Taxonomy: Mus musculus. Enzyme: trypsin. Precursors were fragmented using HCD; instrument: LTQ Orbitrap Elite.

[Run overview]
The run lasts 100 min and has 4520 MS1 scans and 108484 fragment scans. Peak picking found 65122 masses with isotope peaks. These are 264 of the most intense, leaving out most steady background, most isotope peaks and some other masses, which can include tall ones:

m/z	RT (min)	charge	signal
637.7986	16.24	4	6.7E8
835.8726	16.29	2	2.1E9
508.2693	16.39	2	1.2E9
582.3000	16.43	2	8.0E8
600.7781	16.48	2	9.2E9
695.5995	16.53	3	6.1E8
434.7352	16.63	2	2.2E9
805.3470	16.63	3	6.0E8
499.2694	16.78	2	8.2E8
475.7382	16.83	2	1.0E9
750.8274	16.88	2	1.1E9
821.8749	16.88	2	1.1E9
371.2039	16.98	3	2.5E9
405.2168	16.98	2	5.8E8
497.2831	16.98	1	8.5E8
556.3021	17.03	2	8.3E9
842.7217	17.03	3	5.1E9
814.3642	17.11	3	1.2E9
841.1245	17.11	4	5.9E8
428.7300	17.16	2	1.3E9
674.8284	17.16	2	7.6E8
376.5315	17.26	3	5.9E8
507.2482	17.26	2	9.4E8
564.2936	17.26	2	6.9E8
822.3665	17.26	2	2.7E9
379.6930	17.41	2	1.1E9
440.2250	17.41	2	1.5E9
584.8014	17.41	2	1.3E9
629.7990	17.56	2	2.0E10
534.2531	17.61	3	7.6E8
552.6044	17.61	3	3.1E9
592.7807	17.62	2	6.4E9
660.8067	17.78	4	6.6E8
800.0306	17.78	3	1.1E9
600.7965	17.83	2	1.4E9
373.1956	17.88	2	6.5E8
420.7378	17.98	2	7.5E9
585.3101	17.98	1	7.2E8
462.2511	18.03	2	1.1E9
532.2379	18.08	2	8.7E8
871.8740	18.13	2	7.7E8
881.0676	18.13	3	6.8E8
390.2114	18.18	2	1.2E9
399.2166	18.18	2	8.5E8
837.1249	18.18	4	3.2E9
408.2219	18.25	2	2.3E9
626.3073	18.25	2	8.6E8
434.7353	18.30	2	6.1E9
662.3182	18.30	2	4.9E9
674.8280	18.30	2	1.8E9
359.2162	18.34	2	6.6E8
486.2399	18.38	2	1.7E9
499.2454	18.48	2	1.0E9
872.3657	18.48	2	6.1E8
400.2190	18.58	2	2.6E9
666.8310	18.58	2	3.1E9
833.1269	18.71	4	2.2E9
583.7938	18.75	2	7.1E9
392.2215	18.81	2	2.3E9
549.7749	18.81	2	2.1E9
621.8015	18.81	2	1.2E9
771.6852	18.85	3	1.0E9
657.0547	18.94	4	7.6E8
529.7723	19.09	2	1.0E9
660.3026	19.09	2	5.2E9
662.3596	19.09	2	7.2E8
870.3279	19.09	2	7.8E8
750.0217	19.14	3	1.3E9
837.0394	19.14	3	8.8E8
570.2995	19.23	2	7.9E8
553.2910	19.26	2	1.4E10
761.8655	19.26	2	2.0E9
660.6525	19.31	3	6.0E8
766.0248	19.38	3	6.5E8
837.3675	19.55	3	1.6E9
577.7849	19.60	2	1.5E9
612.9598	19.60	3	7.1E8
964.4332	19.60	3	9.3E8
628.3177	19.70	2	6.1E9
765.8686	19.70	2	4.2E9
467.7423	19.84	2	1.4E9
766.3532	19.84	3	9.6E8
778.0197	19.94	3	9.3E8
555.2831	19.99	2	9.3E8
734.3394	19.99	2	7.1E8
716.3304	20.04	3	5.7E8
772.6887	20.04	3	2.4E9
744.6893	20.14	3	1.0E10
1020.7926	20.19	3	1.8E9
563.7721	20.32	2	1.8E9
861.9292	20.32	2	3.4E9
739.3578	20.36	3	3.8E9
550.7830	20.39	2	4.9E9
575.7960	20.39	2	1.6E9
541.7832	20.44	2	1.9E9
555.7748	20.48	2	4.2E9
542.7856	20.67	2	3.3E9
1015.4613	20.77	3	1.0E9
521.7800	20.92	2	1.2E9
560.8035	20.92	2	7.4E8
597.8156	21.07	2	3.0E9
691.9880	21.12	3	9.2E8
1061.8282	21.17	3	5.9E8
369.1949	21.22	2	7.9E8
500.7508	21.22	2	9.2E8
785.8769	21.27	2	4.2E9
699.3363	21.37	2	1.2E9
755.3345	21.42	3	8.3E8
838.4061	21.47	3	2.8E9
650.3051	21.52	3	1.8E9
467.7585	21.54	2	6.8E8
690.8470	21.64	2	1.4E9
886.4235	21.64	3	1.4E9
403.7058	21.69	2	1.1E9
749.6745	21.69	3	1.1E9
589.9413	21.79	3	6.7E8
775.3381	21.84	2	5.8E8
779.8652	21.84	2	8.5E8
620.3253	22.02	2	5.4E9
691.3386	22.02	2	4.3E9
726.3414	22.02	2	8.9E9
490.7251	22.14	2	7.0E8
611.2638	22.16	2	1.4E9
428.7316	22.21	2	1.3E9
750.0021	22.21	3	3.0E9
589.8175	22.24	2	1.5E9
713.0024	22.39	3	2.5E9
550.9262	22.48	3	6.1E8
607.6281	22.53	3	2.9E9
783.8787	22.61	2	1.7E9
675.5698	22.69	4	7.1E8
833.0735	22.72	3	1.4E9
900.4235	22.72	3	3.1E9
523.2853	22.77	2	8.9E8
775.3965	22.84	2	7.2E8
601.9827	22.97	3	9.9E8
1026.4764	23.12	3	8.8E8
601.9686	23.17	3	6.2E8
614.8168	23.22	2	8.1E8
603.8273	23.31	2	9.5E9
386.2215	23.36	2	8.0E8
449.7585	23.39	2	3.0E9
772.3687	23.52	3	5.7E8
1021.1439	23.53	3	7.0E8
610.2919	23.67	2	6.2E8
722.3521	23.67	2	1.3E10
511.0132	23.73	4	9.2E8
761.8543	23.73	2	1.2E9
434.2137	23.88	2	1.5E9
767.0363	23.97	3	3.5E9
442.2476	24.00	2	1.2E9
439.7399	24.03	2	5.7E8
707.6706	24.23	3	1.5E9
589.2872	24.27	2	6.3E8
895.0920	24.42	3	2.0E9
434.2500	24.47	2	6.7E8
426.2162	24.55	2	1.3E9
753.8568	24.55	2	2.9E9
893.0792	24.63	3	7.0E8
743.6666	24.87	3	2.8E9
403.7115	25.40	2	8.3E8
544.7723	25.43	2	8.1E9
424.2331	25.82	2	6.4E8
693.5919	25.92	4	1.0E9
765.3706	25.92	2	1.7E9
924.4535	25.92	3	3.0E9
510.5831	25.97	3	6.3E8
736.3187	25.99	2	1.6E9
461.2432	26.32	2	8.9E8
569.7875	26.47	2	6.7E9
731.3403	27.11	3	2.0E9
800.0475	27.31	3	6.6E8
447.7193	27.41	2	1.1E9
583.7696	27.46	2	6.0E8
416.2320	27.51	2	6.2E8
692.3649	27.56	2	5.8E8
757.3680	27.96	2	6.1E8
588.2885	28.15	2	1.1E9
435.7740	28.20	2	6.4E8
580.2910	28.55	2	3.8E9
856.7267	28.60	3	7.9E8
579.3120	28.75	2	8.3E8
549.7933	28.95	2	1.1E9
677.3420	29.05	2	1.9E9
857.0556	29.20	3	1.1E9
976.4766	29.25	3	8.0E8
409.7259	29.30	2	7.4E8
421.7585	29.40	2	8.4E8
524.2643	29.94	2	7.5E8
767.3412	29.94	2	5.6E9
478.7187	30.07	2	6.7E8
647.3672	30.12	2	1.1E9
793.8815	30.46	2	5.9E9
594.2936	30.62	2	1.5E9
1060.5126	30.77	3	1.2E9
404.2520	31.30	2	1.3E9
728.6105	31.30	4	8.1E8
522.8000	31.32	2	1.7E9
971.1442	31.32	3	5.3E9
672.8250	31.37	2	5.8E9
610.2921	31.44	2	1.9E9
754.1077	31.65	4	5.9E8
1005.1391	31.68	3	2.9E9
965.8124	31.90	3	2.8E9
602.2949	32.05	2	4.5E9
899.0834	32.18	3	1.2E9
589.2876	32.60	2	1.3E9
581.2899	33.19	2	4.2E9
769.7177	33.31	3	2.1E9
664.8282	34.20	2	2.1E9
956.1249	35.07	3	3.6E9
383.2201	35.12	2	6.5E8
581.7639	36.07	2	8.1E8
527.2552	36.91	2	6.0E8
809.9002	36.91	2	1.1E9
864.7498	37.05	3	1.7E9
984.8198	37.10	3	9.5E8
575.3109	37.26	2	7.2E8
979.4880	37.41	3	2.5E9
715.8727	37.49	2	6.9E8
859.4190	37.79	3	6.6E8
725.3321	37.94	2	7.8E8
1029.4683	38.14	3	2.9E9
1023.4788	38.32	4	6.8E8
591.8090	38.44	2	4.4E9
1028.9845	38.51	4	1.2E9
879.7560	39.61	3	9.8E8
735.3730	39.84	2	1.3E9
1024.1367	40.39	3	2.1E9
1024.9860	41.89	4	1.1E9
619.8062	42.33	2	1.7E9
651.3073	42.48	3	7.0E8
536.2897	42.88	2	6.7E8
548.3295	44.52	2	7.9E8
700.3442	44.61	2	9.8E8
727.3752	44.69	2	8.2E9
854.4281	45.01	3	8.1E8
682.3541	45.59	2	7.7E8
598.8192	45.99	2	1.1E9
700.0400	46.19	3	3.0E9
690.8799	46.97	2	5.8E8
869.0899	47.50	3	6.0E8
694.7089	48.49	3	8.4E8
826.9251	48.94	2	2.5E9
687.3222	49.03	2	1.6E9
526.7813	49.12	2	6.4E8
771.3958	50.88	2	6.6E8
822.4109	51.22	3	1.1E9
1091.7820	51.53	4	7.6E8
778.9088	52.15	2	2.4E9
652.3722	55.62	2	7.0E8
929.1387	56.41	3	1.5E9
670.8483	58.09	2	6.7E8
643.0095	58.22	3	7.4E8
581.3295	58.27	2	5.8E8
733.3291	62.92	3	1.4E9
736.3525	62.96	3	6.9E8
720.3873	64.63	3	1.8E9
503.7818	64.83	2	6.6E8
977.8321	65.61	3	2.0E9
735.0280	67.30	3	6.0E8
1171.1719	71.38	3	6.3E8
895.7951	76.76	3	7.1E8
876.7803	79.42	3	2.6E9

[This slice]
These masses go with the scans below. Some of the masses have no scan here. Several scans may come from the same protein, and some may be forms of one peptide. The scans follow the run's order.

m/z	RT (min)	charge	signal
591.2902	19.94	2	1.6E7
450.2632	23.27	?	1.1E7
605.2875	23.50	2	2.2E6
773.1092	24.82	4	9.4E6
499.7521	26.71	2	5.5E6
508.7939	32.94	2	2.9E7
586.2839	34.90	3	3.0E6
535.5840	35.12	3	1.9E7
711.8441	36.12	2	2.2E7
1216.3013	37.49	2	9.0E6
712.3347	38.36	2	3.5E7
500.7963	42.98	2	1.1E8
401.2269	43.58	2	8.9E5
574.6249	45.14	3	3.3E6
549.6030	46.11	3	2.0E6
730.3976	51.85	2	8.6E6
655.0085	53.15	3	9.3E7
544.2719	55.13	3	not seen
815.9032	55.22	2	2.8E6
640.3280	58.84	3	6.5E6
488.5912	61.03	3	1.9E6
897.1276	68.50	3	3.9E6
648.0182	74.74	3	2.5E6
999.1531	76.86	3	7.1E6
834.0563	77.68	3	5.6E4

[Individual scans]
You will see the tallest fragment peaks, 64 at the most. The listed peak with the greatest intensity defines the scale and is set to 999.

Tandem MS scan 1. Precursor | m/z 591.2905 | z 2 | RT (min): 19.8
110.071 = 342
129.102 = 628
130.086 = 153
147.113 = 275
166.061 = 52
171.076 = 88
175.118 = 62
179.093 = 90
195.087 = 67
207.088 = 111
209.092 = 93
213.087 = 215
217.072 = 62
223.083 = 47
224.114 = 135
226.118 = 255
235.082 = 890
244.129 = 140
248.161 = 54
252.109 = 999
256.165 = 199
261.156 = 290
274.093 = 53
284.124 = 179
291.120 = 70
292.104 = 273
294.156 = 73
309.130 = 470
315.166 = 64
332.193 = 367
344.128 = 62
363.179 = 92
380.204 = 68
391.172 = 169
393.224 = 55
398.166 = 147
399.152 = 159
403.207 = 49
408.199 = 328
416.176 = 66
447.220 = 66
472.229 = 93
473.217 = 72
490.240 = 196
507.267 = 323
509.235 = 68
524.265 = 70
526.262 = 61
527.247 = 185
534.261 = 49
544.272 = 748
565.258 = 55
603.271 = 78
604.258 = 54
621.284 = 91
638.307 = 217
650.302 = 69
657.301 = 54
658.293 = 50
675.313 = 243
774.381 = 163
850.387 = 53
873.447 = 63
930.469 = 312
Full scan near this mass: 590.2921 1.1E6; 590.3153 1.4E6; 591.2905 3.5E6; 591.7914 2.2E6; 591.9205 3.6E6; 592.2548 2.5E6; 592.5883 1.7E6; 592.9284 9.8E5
Peptide candidates:
1. NHGVVMPDANK | very strong
Source protein: Methylmalonate-semialdehyde/malonate-semialdehyde dehydrogenase [acylating], mitochondrial (Aldh6a1, Q9EQ20)
Peak identities: 110.071 Imm-H | 129.102 y1-H2O | 130.086 y1-NH3 | 147.113 y1 | 195.087 int. HG | 213.087 int. PD | 224.114 a2 | 235.082 b2-NH3 | 244.129 y2-NH3 | 252.109 b2 | 256.165 int. GVV | 261.156 y2 | 284.124 int. PDA | 291.120 b3-H2O | 292.104 b3-NH3 | 294.156 int. HGV | 309.130 b3 | 315.166 y3-NH3 | 332.193 y3 | 344.128 int. MPD | 380.204 a4 | 391.172 b4-NH3 | 393.224 int. HGVV | 398.166 int. PDAN | 408.199 b4 | 447.220 y4 | 490.240 b5-NH3 | 507.267 b5 | 509.235 b10-H2O++ | 526.262 y5-H2O | 527.247 y5-NH3 | 544.272 y5 | 621.284 b6-NH3 | 638.307 b6 | 657.301 y6-H2O | 675.313 y6 | 774.381 y7 | 850.387 b8 | 873.447 y8 | 930.469 y9

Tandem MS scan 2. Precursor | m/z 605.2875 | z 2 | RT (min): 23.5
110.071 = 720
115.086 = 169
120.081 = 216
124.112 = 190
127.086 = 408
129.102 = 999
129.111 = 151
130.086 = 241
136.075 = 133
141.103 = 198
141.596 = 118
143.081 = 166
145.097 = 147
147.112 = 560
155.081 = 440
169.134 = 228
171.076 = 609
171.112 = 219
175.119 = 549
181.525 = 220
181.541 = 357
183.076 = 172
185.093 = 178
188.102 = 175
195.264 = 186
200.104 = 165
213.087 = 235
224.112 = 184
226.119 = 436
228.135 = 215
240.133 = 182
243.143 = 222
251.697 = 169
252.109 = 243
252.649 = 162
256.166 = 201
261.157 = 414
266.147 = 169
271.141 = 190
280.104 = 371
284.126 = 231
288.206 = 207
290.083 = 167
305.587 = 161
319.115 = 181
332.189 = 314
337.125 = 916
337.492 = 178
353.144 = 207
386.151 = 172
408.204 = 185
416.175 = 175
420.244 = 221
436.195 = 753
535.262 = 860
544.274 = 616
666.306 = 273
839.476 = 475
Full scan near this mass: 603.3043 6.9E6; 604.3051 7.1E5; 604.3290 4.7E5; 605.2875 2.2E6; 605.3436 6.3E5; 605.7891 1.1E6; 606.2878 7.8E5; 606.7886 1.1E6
Compared with scan 1, the neutral mass is about 27.99 Da heavier. Recurring here: scan 1's y1, y2, y3 and y5. Shifted by that mass: that scan's b2 to 280.104, b3 to 337.125, b4 to 436.195, b5 to 535.262, b6 to 666.306.
Peptide candidates:
1. [Formyl]-NHGVVMPDANK | moderate
Source protein: Methylmalonate-semialdehyde/malonate-semialdehyde dehydrogenase [acylating], mitochondrial (Aldh6a1, Q9EQ20), if the peptide is right
Peak identities: 110.071 Imm-H | 129.102 y1-H2O | 130.086 y1-NH3 | 147.112 y1 | 243.143 y2-H2O | 252.109 a2 | 256.166 int. GVV | 261.157 y2 | 280.104 b2 | 284.126 int. PDA | 319.115 b3-H2O | 332.189 y3 | 337.125 b3 | 436.195 b4 | 535.262 b5 | 544.274 y5 | 666.306 b6

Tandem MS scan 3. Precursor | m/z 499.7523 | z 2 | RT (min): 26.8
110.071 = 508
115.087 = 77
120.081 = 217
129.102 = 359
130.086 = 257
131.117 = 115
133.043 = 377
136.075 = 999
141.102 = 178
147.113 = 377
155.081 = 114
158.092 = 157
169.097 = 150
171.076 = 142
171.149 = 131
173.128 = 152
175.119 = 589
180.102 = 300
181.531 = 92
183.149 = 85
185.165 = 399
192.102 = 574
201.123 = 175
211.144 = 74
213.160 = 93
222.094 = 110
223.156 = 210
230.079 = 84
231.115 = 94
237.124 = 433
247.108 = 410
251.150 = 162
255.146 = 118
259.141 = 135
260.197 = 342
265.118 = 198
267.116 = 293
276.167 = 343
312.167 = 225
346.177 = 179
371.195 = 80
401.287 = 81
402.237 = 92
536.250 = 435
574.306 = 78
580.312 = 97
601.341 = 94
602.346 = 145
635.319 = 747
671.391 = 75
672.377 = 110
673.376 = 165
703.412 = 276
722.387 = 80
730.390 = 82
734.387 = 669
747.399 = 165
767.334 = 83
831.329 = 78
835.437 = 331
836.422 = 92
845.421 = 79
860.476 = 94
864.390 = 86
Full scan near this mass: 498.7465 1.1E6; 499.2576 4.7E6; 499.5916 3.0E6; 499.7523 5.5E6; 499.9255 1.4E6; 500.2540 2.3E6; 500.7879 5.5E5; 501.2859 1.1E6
Peptide candidates:
1. YTVVMETR | very strong
Source protein: Neutrophil cytosol factor 2 (Ncf2, O70145)
Peak identities: 136.075 Imm-Y | 158.092 y1-NH3 | 175.119 y1 | 237.124 a2 | 247.108 b2-H2O | 259.141 y2-NH3 | 265.118 b2 | 276.167 y2 | 346.177 b3-H2O | 536.250 y4 | 635.319 y5 | 734.387 y6 | 835.437 y7

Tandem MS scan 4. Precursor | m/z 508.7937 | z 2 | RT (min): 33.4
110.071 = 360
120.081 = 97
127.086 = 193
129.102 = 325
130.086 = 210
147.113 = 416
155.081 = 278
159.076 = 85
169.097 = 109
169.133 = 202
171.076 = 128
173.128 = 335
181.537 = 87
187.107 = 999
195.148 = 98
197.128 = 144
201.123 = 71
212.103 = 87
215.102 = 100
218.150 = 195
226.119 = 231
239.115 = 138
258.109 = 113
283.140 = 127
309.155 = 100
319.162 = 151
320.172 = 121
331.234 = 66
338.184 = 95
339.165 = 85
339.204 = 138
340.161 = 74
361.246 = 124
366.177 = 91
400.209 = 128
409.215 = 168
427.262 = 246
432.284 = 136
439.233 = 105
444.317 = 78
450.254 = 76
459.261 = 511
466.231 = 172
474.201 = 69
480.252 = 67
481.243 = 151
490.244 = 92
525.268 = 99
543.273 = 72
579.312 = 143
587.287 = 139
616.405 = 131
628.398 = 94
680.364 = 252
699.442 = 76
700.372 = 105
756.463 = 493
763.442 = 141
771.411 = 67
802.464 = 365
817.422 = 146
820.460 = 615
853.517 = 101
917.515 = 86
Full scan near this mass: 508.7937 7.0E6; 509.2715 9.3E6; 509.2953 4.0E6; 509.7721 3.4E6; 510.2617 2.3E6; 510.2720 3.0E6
Peptide candidates:
1. VPGATM[Oxidation]LLAK | very strong
Source protein: Methylmalonate-semialdehyde/malonate-semialdehyde dehydrogenase [acylating], mitochondrial (Aldh6a1, Q9EQ20)
Peak identities: 129.102 y1-H2O | 130.086 y1-NH3 | 147.113 y1 | 169.133 a2 | 197.128 b2 | 201.123 y2-NH3 | 218.150 y2 | 226.119 int. PGA | 331.234 y3 | 427.262 y9-CH4SO++ | 444.317 y4 | 450.254 y9-H2O++ | 459.261 y9++ | 474.201 int. PGATM[Oxidation] | 587.287 int. PGATM[Oxidation]L | 699.442 y7-CH4SO | 756.463 y8-CH4SO | 763.442 y7 | 820.460 y8 | 853.517 y9-CH4SO | 917.515 y9
Another precursor seems to contribute: SLHTLFGDK (2+, m/z 509.27): 319.162 y3 | 338.184 b3 | 439.233 b4 | 466.231 y4 | 579.312 y5 | 680.364 y6 | 817.422 y7

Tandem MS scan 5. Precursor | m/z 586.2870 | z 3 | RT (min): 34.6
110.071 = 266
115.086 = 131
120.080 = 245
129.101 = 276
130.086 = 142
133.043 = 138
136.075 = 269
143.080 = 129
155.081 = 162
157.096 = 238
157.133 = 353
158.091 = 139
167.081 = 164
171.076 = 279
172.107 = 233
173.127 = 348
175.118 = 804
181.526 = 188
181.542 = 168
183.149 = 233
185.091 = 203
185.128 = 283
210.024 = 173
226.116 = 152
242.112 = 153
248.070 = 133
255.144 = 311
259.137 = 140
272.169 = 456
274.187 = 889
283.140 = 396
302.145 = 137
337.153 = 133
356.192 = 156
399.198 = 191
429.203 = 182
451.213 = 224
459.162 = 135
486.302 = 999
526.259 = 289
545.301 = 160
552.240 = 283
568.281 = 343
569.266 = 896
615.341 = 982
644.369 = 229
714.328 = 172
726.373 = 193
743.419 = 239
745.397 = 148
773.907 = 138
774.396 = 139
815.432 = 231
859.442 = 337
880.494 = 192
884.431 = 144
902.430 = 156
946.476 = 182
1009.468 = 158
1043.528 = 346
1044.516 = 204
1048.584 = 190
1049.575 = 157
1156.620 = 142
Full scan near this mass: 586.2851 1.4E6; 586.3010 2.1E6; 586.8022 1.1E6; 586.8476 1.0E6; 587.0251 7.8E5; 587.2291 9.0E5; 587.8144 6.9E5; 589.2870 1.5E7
Peptide candidates:
1. ALSC[Carbamidomethyl]PGQPSNC[Carbamidomethyl]VTIPR | very strong
Source protein: Mothers against decapentaplegic homolog 1 (Smad1, P70340)
Peak identities: 133.043 Imm-C(cam) | 157.133 a2 | 158.091 y1-NH3 | 175.118 y1 | 185.128 b2 | 255.144 y2-NH3 | 272.169 y2 | 283.140 int. PGQ | 459.162 int. PSNC[Carbamidomethyl] | 486.302 y4 | 714.328 b7 | 745.397 y6 | 859.442 y7 | 946.476 y8 | 1043.528 y9

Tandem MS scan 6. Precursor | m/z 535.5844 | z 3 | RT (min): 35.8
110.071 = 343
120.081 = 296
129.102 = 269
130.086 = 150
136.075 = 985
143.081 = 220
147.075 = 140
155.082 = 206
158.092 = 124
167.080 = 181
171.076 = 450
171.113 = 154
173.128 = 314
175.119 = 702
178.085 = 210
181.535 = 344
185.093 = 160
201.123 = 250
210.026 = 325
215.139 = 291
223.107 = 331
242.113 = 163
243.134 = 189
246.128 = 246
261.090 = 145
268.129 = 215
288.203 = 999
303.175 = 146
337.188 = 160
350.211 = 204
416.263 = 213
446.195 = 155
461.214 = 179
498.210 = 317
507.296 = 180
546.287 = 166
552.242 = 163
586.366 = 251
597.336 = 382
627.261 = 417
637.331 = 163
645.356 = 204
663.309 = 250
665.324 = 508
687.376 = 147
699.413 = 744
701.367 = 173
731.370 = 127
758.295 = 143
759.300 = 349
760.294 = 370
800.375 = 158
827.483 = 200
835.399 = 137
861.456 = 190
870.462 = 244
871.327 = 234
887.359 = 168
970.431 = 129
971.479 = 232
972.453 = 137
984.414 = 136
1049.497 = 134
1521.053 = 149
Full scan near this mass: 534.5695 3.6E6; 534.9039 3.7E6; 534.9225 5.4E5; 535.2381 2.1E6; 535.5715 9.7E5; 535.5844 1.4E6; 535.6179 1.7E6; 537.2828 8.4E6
Peptide candidates: no peptide assigned

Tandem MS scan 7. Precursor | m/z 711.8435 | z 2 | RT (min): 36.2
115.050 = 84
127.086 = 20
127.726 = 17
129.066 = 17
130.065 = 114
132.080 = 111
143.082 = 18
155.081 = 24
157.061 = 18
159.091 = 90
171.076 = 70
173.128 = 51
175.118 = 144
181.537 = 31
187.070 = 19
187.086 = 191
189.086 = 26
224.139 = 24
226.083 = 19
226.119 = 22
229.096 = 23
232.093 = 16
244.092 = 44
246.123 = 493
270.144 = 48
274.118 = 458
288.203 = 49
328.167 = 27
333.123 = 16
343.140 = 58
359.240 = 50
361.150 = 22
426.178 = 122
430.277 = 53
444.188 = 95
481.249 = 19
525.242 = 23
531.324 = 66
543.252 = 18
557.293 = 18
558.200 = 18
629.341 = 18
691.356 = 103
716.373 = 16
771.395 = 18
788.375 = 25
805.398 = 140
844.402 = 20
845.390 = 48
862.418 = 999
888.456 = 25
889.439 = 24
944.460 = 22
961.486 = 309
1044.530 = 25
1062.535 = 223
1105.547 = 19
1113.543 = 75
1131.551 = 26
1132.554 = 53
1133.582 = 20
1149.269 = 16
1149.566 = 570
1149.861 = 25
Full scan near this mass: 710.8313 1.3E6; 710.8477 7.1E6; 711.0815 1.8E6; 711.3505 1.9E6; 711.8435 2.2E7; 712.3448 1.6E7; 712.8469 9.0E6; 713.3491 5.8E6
Peptide candidates:
1. SWSTVGNC[Carbamidomethyl]TAALR | very strong
Source protein: Hemopexin (Hpx, Q91X72)
Peak identities: 143.082 int. AA | 159.091 Imm-W | 171.076 int. ST-H2O | 175.118 y1 | 189.086 int. ST | 246.123 a2 | 274.118 b2 | 288.203 y2 | 333.123 int. C[Carbamidomethyl]TA | 343.140 b3-H2O | 359.240 y3 | 361.150 b3 | 430.277 y4 | 444.188 b4-H2O | 481.249 y9++ | 531.324 y5 | 543.252 b5-H2O | 691.356 y6 | 788.375 y7-NH3 | 805.398 y7 | 844.402 y8-H2O | 845.390 y8-NH3 | 862.418 y8 | 944.460 y9-NH3 | 961.486 y9 | 1044.530 y10-H2O | 1062.535 y10 | 1131.551 y11-H2O | 1149.566 y11

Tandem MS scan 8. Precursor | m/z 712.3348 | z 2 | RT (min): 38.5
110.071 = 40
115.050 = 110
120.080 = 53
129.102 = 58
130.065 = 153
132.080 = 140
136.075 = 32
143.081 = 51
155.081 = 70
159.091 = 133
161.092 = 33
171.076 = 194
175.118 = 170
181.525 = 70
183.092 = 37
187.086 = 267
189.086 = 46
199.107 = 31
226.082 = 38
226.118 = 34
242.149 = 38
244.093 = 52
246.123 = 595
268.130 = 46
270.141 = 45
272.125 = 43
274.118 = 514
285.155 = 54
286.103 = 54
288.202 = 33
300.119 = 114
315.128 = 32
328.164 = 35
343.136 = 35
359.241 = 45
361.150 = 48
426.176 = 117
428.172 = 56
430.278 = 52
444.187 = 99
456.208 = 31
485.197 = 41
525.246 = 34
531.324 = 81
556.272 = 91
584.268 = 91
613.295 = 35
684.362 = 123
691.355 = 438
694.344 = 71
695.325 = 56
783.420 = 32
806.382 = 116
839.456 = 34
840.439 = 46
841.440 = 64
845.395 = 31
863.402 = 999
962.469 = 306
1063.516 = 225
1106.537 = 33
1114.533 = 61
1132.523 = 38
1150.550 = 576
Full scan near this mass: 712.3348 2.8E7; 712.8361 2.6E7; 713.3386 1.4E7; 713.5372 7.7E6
Compared with scan 7, this peptide measures about 0.98 Da heavier. The peaks in common include scan 7's b2, b3, y1, y2, y3, y4, y5 and y6. Moved by the same mass: scan 7's y7 to 806.382, y8 to 863.402, y9 to 962.469, y10 to 1063.516, y11 to 1150.550.
Peptide candidates:
1. SWSTVGN[Deamidated]C[Carbamidomethyl]TAALR | very strong
Source protein: Hemopexin (Hpx, Q91X72)
Peak identities: 143.081 int. AA | 159.091 Imm-W | 161.092 int. ST-CO | 171.076 int. ST-H2O | 175.118 y1 | 189.086 int. ST | 246.123 a2 | 272.125 int. VGN[Deamidated] | 274.118 b2 | 288.202 y2 | 343.136 b3-H2O | 359.241 y3 | 361.150 b3 | 430.278 y4 | 444.187 b4-H2O | 531.324 y5 | 691.355 y6 | 806.382 y7 | 845.395 y8-H2O | 863.402 y8 | 962.469 y9 | 1063.516 y10 | 1150.550 y11

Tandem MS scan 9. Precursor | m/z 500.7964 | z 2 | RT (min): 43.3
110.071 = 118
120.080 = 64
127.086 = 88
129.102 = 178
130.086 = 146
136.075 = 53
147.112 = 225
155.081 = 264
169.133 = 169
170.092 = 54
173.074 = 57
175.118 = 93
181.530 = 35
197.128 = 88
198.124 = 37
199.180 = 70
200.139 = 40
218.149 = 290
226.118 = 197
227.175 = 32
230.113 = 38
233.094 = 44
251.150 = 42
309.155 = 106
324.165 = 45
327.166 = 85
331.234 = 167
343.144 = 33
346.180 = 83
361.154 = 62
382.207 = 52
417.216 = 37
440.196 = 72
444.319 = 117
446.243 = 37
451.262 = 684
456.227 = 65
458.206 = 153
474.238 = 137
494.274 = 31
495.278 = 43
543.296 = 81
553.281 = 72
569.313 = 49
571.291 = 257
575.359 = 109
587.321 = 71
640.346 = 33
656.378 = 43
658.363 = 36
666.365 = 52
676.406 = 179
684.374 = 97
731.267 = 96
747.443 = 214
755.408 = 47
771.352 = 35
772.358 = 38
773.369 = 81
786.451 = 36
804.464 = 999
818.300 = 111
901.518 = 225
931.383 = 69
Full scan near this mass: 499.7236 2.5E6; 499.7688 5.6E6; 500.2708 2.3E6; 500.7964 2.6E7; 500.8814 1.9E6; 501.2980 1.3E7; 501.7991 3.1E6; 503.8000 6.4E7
Relative to scan 4, the neutral mass is about 15.99 Da lighter. The peaks in common include scan 4's b2, y1, y2, y3 and y4. Shifted by that mass, divided by the ion's charge: scan 4's y7 to 747.443, y8 to 804.464, y9 to 901.518, y9++ to 451.262.
Peptide candidates:
1. VPGATMLLAK | very strong
Source protein: Methylmalonate-semialdehyde/malonate-semialdehyde dehydrogenase [acylating], mitochondrial (Aldh6a1, Q9EQ20)
Peak identities: 127.086 int. PG-CO | 129.102 y1-H2O | 130.086 y1-NH3 | 147.112 y1 | 155.081 int. PG | 169.133 a2 | 197.128 b2 | 199.180 int. LL-CO | 200.139 y2-H2O | 218.149 y2 | 226.118 int. PGA | 227.175 int. LL | 230.113 int. GAT | 233.094 int. TM | 327.166 int. PGAT | 331.234 y3 | 346.180 int. TML | 361.154 int. GATM | 417.216 int. ATML | 444.319 y4 | 451.262 y9++ | 458.206 int. PGATM | 571.291 int. PGATML | 575.359 y5 | 676.406 y6 | 747.443 y7 | 786.451 y8-H2O | 804.464 y8 | 901.518 y9

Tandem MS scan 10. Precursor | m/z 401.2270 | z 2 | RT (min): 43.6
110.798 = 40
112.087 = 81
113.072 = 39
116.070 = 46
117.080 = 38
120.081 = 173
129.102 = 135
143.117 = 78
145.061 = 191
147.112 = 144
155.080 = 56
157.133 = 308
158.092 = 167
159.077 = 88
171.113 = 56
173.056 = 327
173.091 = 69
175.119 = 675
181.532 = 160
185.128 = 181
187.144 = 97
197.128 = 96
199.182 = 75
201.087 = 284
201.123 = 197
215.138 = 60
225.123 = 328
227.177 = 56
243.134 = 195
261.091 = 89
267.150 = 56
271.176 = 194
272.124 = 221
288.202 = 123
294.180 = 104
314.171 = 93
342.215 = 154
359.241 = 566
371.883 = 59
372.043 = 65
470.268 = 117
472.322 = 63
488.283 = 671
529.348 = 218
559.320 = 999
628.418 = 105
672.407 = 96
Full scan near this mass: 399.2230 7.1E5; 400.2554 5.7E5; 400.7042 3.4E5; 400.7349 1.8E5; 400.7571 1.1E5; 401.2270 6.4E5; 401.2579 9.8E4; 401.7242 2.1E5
Peptide candidates:
1. [Acetyl]-SLAEAIR | very strong
Source protein: Neutrophil cytosol factor 2 (Ncf2, O70145)
Peak identities: 112.087 Imm-R-NH3 | 157.133 int. LA-CO | 158.092 y1-NH3 | 173.091 int. AE-CO | 175.119 y1 | 185.128 int. LA | 201.087 int. AE | 215.138 a2 | 225.123 b2-H2O | 243.134 b2 | 271.176 y2-NH3 | 288.202 y2 | 314.171 b3 | 342.215 y3-NH3 | 359.241 y3 | 470.268 y4-H2O | 488.283 y4 | 559.320 y5 | 672.407 y6
Another precursor seems to contribute: GDVGLLAR (2+, m/z 400.73): 173.056 b2 | 272.124 b3 | 472.322 y4 | 529.348 y5 | 628.418 y6

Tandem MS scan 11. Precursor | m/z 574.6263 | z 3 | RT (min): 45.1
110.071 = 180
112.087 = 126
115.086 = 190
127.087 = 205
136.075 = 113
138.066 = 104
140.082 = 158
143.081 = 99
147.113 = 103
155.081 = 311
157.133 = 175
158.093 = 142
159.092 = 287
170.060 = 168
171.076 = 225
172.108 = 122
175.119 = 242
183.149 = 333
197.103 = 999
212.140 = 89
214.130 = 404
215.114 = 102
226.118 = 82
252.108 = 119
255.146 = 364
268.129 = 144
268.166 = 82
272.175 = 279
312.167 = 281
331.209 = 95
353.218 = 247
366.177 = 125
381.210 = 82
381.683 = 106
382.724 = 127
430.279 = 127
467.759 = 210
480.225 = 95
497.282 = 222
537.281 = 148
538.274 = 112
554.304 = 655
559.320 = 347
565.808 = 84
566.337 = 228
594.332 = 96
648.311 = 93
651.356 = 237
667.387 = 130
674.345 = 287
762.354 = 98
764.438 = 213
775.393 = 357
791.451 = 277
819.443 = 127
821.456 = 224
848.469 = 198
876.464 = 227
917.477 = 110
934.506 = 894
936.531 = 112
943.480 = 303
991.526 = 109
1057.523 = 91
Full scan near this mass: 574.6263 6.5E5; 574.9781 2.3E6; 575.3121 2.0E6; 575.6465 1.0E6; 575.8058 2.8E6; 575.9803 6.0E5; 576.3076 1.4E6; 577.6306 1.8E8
Peptide candidates:
1. WIDIHNPATN[Deamidated]EVVGR | very strong
Source protein: Methylmalonate-semialdehyde/malonate-semialdehyde dehydrogenase [acylating], mitochondrial (Aldh6a1, Q9EQ20)
Peak identities: 110.071 Imm-H | 112.087 Imm-R-NH3 | 158.093 y1-NH3 | 159.092 Imm-W | 175.119 y1 | 214.130 y2-H2O | 215.114 y2-NH3 | 272.175 a2 | 331.209 y3 | 366.177 int. DIH | 381.683 b6-NH3++ | 430.279 y4 | 559.320 y5 | 674.345 y6 | 762.354 b6-NH3 | 775.393 y7 | 943.480 y9 | 1057.523 y10

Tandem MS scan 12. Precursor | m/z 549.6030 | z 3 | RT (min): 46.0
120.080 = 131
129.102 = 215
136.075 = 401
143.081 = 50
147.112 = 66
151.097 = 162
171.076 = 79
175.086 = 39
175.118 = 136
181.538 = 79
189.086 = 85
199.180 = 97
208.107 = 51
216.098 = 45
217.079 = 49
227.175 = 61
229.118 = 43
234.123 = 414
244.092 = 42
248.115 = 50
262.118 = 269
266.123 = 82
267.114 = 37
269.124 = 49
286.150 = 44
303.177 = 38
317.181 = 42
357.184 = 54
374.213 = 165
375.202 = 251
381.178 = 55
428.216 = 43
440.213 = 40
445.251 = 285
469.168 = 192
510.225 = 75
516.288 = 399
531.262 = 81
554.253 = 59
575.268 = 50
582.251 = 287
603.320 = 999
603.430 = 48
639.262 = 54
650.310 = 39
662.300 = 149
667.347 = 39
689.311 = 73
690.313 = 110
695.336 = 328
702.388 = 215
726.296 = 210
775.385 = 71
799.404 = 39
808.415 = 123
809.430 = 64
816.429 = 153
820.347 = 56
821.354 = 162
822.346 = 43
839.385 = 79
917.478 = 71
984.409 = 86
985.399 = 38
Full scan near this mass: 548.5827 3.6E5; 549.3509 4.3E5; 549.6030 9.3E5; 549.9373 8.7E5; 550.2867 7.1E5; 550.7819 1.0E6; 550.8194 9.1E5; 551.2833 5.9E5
Peptide candidates:
1. DSHELLLLSEESM[Oxidation]K | very strong
Source protein: Neutrophil cytosol factor 2 (Ncf2, O70145)
Peak identities: 129.102 y1-H2O | 147.112 y1 | 317.181 y3-CH4SO | 381.178 y3 | 469.168 b4 | 510.225 y4 | 554.253 a5 | 575.268 y5-CH4SO | 582.251 b5 | 639.262 y5 | 662.300 y6-CH4SO | 695.336 b6 | 726.296 y6 | 775.385 y7-CH4SO | 808.415 b7 | 822.346 y7-NH3 | 839.385 y7
Another precursor seems to contribute: NFILDQTNVSAAAQR (3+, m/z 549.95): 175.118 y1 | 262.118 b2 | 303.177 y2 | 374.213 y3 | 375.202 b3 | 445.251 y4 | 516.288 y5 | 603.320 y6 | 702.388 y7 | 816.429 y8 | 917.478 y9

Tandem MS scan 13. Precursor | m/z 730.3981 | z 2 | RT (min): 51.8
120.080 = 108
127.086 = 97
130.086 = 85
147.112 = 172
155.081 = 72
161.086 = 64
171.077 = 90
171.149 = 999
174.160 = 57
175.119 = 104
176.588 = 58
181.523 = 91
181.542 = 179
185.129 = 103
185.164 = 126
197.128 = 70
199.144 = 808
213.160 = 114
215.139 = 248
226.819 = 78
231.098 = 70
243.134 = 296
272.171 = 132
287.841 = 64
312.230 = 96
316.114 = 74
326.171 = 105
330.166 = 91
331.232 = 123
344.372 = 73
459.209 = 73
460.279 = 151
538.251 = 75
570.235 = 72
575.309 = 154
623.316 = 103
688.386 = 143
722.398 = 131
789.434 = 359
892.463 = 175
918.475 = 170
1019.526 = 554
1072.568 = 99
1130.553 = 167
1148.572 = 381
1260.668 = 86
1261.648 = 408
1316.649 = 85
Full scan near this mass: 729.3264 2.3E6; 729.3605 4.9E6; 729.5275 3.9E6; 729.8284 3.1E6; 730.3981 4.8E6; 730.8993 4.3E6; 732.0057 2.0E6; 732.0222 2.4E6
Peptide candidates:
1. VVLETETLDEAIK | very strong
Source protein: Methylmalonate-semialdehyde/malonate-semialdehyde dehydrogenase [acylating], mitochondrial (Aldh6a1, Q9EQ20)
Peak identities: 130.086 y1-NH3 | 147.112 y1 | 171.149 a2 | 185.129 int. AI | 185.164 int. VL-CO | 197.128 int. TL-H2O | 199.144 b2 | 213.160 int. VL | 215.139 int. TL | 231.098 int. ET | 243.134 int. LE | 312.230 b3 | 316.114 int. DEA | 330.166 int. TLD | 331.232 y3 | 459.209 int. ETLD | 460.279 y4 | 575.309 y5 | 688.386 y6 | 789.434 y7 | 918.475 y8 | 1019.526 y9 | 1130.553 y10-H2O | 1148.572 y10 | 1261.648 y11

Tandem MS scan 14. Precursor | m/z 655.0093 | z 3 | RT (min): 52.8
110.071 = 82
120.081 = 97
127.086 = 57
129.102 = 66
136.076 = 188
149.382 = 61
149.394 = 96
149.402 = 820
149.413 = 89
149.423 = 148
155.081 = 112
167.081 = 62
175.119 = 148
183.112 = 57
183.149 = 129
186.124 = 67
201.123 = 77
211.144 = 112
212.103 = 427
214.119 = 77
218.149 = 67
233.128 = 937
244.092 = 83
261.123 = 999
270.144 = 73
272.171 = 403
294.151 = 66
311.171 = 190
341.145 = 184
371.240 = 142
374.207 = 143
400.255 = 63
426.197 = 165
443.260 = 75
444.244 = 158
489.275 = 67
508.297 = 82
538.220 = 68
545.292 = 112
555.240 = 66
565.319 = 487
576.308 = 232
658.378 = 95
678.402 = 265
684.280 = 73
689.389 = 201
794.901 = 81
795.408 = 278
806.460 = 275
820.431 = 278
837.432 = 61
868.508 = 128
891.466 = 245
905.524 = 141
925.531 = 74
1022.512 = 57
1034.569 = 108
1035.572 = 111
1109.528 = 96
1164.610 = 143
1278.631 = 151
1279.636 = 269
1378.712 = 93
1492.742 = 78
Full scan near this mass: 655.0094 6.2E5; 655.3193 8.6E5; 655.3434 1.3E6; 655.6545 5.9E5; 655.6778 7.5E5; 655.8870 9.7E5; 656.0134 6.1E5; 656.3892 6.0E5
Peptide candidates:
1. VNAGDQPGADLGPLITPQ[Deamidated]AK | strong
Source protein: Methylmalonate-semialdehyde/malonate-semialdehyde dehydrogenase [acylating], mitochondrial (Aldh6a1, Q9EQ20)
Peak identities: 129.102 y1-H2O | 186.124 a2 | 201.123 y2-NH3 | 214.119 b2 | 218.149 y2 | 444.244 y4 | 545.292 y5 | 658.378 y6 | 868.508 y8 | 925.531 y9
Another precursor seems to contribute: PYLPNVDEEVQIGHVPR (3+, m/z 654.67): 175.119 y1 | 261.123 b2 | 272.171 y2 | 371.240 y3 | 374.207 b3 | 508.297 y4 | 565.319 y5 | 678.402 y6 | 806.460 y7 | 905.524 y8 | 1034.569 y9

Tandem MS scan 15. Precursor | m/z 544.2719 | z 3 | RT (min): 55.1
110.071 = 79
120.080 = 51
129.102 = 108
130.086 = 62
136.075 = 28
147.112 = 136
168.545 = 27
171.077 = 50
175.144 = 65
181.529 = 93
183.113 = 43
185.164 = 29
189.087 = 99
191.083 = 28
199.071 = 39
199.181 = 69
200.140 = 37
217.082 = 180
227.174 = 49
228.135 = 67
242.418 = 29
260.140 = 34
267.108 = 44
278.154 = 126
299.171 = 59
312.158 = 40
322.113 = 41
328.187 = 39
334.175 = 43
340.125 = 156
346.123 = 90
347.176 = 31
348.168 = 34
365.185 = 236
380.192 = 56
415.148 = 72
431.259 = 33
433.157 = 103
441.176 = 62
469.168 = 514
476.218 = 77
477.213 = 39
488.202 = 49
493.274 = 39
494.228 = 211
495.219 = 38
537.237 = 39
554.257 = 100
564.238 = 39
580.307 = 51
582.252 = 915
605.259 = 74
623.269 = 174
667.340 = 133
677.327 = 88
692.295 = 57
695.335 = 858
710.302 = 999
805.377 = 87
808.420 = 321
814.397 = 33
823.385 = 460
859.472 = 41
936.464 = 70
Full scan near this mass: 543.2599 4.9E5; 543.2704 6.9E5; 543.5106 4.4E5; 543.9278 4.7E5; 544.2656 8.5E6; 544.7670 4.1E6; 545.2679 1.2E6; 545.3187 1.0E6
Against scan 12, this peptide measures about 15.99 Da lighter. The peaks in common include scan 12's b4, b5, b6, b7 and y1. Shifted by that mass: scan 12's y3 to 365.185, y4 to 494.228, y5 to 623.269, y6 to 710.302, y7 to 823.385.
Peptide candidates:
1. DSHELLLLSEESMK | very strong
Source protein: Neutrophil cytosol factor 2 (Ncf2, O70145)
Peak identities: 110.071 Imm-H | 129.102 y1-H2O | 130.086 y1-NH3 | 147.112 y1 | 189.087 int. SE-CO | 199.071 int. SE-H2O | 199.181 int. LL-CO | 217.082 int. SE | 227.174 int. LL | 260.140 y2-H2O | 267.108 int. HE | 278.154 y2 | 322.113 b3-H2O | 340.125 b3 | 346.123 int. SEE | 347.176 y3-H2O | 348.168 b6++ | 365.185 y3 | 380.192 int. HEL | 433.157 int. SEES | 441.176 a4 | 469.168 b4 | 476.218 y4-H2O | 493.274 int. HELL | 494.228 y4 | 554.257 a5 | 564.238 b5-H2O | 582.252 b5 | 605.259 y5-H2O | 623.269 y5 | 667.340 a6 | 677.327 b12++ | 692.295 y6-H2O | 695.335 b6 | 710.302 y6 | 805.377 y7-H2O | 808.420 b7 | 823.385 y7 | 936.464 y8

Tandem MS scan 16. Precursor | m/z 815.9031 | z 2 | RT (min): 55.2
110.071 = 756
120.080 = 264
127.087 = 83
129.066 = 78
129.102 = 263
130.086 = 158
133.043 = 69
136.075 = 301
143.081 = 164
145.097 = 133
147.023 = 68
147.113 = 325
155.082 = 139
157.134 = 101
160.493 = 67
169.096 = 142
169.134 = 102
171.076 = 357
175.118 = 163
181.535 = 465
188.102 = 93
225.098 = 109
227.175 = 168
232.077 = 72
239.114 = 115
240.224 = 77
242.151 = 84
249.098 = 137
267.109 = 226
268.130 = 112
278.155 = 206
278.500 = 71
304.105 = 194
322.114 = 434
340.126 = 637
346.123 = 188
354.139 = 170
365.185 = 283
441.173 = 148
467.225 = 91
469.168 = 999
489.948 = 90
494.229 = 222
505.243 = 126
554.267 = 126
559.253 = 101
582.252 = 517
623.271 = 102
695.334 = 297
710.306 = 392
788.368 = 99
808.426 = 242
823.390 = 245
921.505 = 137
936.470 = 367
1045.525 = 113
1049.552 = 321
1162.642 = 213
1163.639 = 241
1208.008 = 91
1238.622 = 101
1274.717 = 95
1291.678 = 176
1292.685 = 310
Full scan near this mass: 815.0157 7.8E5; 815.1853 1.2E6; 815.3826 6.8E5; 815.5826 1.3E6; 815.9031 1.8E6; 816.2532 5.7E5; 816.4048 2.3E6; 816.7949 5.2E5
The same neutral mass as scan 15, in a different charge state and at about the same time. Shared peaks include scan 15's y1, y2, y3, y4, y5, y6, y7 and y8.
Peptide candidates:
1. DSHELLLLSEESMK | very strong
Source protein: Neutrophil cytosol factor 2 (Ncf2, O70145)
Peak identities: 110.071 Imm-H | 129.102 y1-H2O | 130.086 y1-NH3 | 147.113 y1 | 225.098 int. SH | 227.175 int. LL | 239.114 int. HE-CO | 249.098 int. HE-H2O | 267.109 int. HE | 278.155 y2 | 322.114 b3-H2O | 340.126 b3 | 346.123 int. SEE | 354.139 int. SHE | 365.185 y3 | 441.173 a4 | 467.225 int. SHEL | 469.168 b4 | 494.229 y4 | 582.252 b5 | 623.271 y5 | 695.334 b6 | 710.306 y6 | 808.426 b7 | 823.390 y7 | 921.505 b8 | 936.470 y8 | 1049.552 y9 | 1162.642 y10 | 1163.639 y10 isotope | 1291.678 y11

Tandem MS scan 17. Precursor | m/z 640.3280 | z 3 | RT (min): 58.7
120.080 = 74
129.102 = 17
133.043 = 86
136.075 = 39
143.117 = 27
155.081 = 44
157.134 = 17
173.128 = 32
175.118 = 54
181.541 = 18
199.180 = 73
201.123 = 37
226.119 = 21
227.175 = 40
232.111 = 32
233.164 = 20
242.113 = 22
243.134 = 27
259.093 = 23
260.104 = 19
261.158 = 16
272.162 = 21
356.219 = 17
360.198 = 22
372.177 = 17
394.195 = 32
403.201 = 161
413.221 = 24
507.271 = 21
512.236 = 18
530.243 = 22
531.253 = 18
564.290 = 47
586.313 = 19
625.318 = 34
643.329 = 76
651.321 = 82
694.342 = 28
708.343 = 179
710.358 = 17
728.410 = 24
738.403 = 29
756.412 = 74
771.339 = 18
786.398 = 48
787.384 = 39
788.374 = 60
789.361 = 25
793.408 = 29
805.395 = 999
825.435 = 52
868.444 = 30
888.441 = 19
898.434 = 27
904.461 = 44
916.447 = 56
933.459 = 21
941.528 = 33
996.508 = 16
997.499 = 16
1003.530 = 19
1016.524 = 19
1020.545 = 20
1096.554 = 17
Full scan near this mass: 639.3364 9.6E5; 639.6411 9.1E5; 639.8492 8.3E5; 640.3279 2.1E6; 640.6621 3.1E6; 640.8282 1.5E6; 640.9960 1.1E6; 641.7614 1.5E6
Peptide candidates:
1. LLEETGIC[Carbamidomethyl]VVPGSGFGQR | very strong
Source protein: Alanine aminotransferase 2 (Gpt2, Q8BGT5)
Peak identities: 120.080 Imm-F | 133.043 Imm-C(cam) | 155.081 int. PG | 175.118 y1 | 199.180 a2 | 227.175 b2 | 232.111 int. C[Carbamidomethyl]V-CO | 242.113 int. PGS | 243.134 int. LE | 259.093 int. EE | 260.104 int. C[Carbamidomethyl]V | 272.162 int. TGI | 356.219 b3 | 360.198 y3 | 372.177 int. LEE | 394.195 y8-H2O++ | 403.201 y8++ | 507.271 y4 | 564.290 y5 | 586.313 b5 | 625.318 b6-H2O | 643.329 b6 | 651.321 y6 | 708.343 y7 | 738.403 b7-H2O | 756.412 b7 | 787.384 y8-H2O | 788.374 y8-NH3 | 805.395 y8 | 898.434 b8-H2O | 904.461 y9 | 916.447 b8 | 997.499 b9-H2O | 1003.530 y10

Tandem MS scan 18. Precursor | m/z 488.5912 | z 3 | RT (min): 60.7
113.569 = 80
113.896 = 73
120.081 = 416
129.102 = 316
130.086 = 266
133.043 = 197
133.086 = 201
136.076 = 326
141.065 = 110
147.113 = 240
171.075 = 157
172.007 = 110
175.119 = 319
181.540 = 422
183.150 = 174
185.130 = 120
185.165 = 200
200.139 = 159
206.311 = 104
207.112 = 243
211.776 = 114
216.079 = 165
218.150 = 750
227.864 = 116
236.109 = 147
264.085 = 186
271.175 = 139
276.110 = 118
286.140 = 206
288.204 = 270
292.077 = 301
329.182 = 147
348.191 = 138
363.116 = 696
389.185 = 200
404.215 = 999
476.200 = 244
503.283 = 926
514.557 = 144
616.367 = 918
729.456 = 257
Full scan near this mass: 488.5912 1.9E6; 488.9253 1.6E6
Peptide candidates:
1. C[Carbamidomethyl]MALSTAILVGEAK | very strong
Source protein: Methylmalonate-semialdehyde/malonate-semialdehyde dehydrogenase [acylating], mitochondrial (Aldh6a1, Q9EQ20)
Peak identities: 129.102 y1-H2O | 130.086 y1-NH3 | 133.043 a1 | 147.113 y1 | 185.130 int. AL | 200.139 y2-H2O | 218.150 y2 | 264.085 a2 | 286.140 int. VGE | 292.077 b2 | 329.182 y3-H2O | 363.116 b3 | 404.215 y4 | 476.200 b4 | 503.283 y5 | 616.367 y6 | 729.456 y7

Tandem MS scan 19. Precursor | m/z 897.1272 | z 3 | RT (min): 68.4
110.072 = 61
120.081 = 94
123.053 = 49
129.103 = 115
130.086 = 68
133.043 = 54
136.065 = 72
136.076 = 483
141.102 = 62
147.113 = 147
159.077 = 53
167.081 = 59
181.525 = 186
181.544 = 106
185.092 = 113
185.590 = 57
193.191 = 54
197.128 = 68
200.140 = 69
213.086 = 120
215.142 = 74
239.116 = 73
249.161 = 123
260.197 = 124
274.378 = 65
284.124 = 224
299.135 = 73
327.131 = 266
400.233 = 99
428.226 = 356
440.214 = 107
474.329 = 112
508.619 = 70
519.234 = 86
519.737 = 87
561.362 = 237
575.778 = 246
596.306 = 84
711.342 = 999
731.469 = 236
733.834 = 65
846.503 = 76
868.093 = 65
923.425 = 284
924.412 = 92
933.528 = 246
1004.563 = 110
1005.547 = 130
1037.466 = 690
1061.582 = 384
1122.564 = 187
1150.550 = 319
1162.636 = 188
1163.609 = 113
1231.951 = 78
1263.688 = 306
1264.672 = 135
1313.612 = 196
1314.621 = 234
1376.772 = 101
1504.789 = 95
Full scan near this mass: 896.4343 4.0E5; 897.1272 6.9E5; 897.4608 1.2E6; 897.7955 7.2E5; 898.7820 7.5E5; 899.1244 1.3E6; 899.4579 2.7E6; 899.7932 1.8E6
Peptide candidates:
1. RDGVPADPDNIYLTTGASDGISTILK | very strong
Source protein: Alanine aminotransferase 2 (Gpt2, Q8BGT5)
Peak identities: 129.103 y1-H2O | 130.086 y1-NH3 | 136.076 Imm-Y | 147.113 y1 | 159.077 int. TG | 185.092 int. DP-CO | 197.128 int. VP | 213.086 int. DP | 260.197 y2 | 284.124 int. PAD | 327.131 int. PDN | 400.233 a4 | 428.226 b4 | 440.214 int. PDNI | 474.329 y4 | 519.234 b10++ | 519.737 b10++ isotope | 561.362 y5 | 575.778 b11++ | 711.342 b7 | 731.469 y7 | 846.503 y8 | 923.425 b9 | 933.528 y9 | 1004.563 y10 | 1037.466 b10 | 1061.582 y11 | 1122.564 y22-H2O++ | 1150.550 b11 | 1162.636 y12 | 1263.688 y13 | 1313.612 b12 | 1314.621 b12 isotope | 1376.772 y14

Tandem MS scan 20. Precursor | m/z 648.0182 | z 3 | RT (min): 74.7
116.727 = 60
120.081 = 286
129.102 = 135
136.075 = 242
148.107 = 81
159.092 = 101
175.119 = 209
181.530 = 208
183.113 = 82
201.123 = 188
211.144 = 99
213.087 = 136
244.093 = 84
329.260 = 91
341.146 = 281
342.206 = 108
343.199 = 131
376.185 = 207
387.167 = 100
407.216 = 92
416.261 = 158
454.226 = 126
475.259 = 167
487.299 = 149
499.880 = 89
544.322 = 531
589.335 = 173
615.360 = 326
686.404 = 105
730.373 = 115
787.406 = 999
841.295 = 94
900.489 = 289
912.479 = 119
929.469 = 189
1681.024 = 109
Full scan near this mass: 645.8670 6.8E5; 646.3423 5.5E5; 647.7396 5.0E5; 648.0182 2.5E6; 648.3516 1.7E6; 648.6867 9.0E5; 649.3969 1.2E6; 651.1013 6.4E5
Peptide candidates:
1. VTLQFPDQLLGDAGAVAAR | very strong
Source protein: 2-(3-amino-3-carboxypropyl)histidine synthase subunit 2 (Dph2, Q9CR25)
Peak identities: 120.081 Imm-F | 175.119 y1 | 183.113 b2-H2O | 201.123 b2 | 213.087 int. PD | 244.093 int. DQ | 341.146 int. PDQ | 343.199 int. TLQ | 416.261 y4 | 487.299 y5 | 544.322 y6 | 589.335 b5 | 615.360 y7 | 787.406 y9 | 900.489 y10 | 929.469 b8

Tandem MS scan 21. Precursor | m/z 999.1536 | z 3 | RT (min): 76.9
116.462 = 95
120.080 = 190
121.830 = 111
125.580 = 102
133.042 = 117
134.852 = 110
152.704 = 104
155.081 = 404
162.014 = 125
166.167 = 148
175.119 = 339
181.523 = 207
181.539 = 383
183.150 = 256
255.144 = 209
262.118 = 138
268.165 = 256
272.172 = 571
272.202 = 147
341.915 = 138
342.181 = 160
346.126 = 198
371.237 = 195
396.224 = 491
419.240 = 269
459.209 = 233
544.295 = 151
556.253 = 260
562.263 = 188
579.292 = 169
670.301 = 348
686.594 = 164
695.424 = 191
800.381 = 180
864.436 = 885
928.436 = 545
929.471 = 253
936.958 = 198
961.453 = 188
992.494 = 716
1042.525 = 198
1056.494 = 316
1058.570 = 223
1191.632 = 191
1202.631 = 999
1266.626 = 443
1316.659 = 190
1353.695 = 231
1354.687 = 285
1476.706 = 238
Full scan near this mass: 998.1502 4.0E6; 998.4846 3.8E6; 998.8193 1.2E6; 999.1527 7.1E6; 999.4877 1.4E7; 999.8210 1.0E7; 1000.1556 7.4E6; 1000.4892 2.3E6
Peptide candidates:
1. LTEDLFNQVPGIQC[Carbamidomethyl]NPLQGAM[Oxidation]YAFPR | strong
Source protein: Alanine aminotransferase 2 (Gpt2, Q8BGT5)
Peak identities: 120.080 Imm-F | 133.042 Imm-C(cam) | 175.119 y1 | 255.144 y2-NH3 | 268.165 int. PGI | 272.172 y2 | 346.126 int. TED | 396.224 int. PGIQ | 419.240 y3 | 459.209 b4 | 556.253 int. PGIQC[Carbamidomethyl] | 670.301 int. PGIQC[Carbamidomethyl]N | 800.381 y6 | 864.436 y8-CH4SO | 928.436 y8 | 961.453 b8 | 992.494 y9-CH4SO | 1042.525 b9-H2O | 1056.494 y9 | 1202.631 y11-CH4SO | 1266.626 y11 | 1476.706 y13-CH4SO

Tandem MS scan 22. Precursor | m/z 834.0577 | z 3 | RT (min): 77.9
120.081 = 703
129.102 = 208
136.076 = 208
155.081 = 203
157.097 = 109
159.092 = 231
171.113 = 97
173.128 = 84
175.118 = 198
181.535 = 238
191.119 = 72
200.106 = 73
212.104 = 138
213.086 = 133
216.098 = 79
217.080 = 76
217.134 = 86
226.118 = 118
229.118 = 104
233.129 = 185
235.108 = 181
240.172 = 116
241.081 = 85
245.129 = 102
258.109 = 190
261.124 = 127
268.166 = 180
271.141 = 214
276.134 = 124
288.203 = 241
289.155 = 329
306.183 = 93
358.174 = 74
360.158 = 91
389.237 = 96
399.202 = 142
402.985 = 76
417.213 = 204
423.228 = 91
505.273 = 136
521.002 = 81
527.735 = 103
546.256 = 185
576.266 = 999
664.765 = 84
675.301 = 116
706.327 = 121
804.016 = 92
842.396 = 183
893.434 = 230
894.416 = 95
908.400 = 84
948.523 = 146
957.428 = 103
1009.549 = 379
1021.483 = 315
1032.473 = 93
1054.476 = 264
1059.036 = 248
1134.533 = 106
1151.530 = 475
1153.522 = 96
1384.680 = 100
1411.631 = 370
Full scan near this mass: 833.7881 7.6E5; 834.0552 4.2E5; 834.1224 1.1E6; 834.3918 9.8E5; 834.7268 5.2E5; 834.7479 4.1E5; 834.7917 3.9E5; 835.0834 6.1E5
Peptide candidates:
1. [Formyl]-LFQEEFPGIPYPPDAAVEC[Carbamidomethyl]HR | strong
Source protein: Hemopexin (Hpx, Q91X72)
Peak identities: 120.081 Imm-F | 136.076 Imm-Y | 155.081 int. PG | 171.113 int. GI | 175.118 y1 | 213.086 int. PD | 217.134 int. FP-CO | 229.118 int. VE | 233.129 int. PY-CO | 245.129 int. FP | 258.109 int. QE | 261.124 int. PY | 268.166 int. PGI | 271.141 b2-H2O | 276.134 int. FQ | 289.155 b2 | 358.174 int. PYP | 399.202 b3-H2O | 417.213 b3 | 527.735 y9++ | 546.256 b4 | 576.266 y10++ | 675.301 b5 | 706.327 y12++ | 842.396 y7 | 957.428 y8 | 1054.476 y9 | 1151.530 y10 | 1411.631 y12

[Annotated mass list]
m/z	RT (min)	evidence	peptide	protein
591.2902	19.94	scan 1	NHGVVMPDANK	Aldh6a1
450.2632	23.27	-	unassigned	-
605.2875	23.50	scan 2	[Formyl]-NHGVVMPDANK (uncertain)	Aldh6a1, if the peptide is right
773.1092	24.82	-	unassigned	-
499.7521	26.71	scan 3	YTVVMETR	Ncf2
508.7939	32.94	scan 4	VPGATM[Oxidation]LLAK	Aldh6a1
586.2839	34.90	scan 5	ALSC[Carbamidomethyl]PGQPSNC[Carbamidomethyl]VTIPR	Smad1
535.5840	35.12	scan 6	unassigned	-
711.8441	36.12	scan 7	SWSTVGNC[Carbamidomethyl]TAALR	Hpx
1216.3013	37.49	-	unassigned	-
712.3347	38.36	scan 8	SWSTVGN[Deamidated]C[Carbamidomethyl]TAALR	Hpx
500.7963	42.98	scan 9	VPGATMLLAK	Aldh6a1
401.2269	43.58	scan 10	[Acetyl]-SLAEAIR	Ncf2
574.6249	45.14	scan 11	WIDIHNPATN[Deamidated]EVVGR	Aldh6a1
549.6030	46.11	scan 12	DSHELLLLSEESM[Oxidation]K	Ncf2
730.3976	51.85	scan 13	VVLETETLDEAIK	Aldh6a1
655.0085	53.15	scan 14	VNAGDQPGADLGPLITPQ[Deamidated]AK	Aldh6a1
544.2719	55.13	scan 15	DSHELLLLSEESMK	Ncf2
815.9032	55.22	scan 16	DSHELLLLSEESMK	Ncf2
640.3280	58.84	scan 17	LLEETGIC[Carbamidomethyl]VVPGSGFGQR	Gpt2
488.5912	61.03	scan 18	C[Carbamidomethyl]MALSTAILVGEAK	Aldh6a1
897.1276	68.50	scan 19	RDGVPADPDNIYLTTGASDGISTILK	Gpt2
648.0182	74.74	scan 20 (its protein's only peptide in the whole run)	VTLQFPDQLLGDAGAVAAR	Dph2 (rests on one peptide)
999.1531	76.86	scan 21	LTEDLFNQVPGIQC[Carbamidomethyl]NPLQGAM[Oxidation]YAFPR	Gpt2
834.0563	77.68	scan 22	[Formyl]-LFQEEFPGIPYPPDAAVEC[Carbamidomethyl]HR	Hpx

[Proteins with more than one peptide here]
- Scans 1, 4, 9, 11, 13, 14 and 18: 6 peptides of Methylmalonate-semialdehyde/malonate-semialdehyde dehydrogenase [acylating], mitochondrial (Aldh6a1, Q9EQ20). These scans cover residues 56-70, 214-223, 288-298, 317-330, 345-364 and 424-436 of its 535 residues. Scan 2 may belong here too.
- Scans 3, 10, 12, 15 and 16: 3 peptides of Neutrophil cytosol factor 2 (Ncf2, O70145). These scans cover residues 2-8, 359-366 and 397-410 of its 525 residues.
- Scans 7, 8 and 22: 2 peptides of Hemopexin (Hpx, Q91X72). These scans cover residues 130-150 and 180-192 of its 460 residues.
- Scans 17, 19 and 21: 3 peptides of Alanine aminotransferase 2 (Gpt2, Q8BGT5). These scans cover residues 170-195, 418-443 and 469-486 of its 522 residues.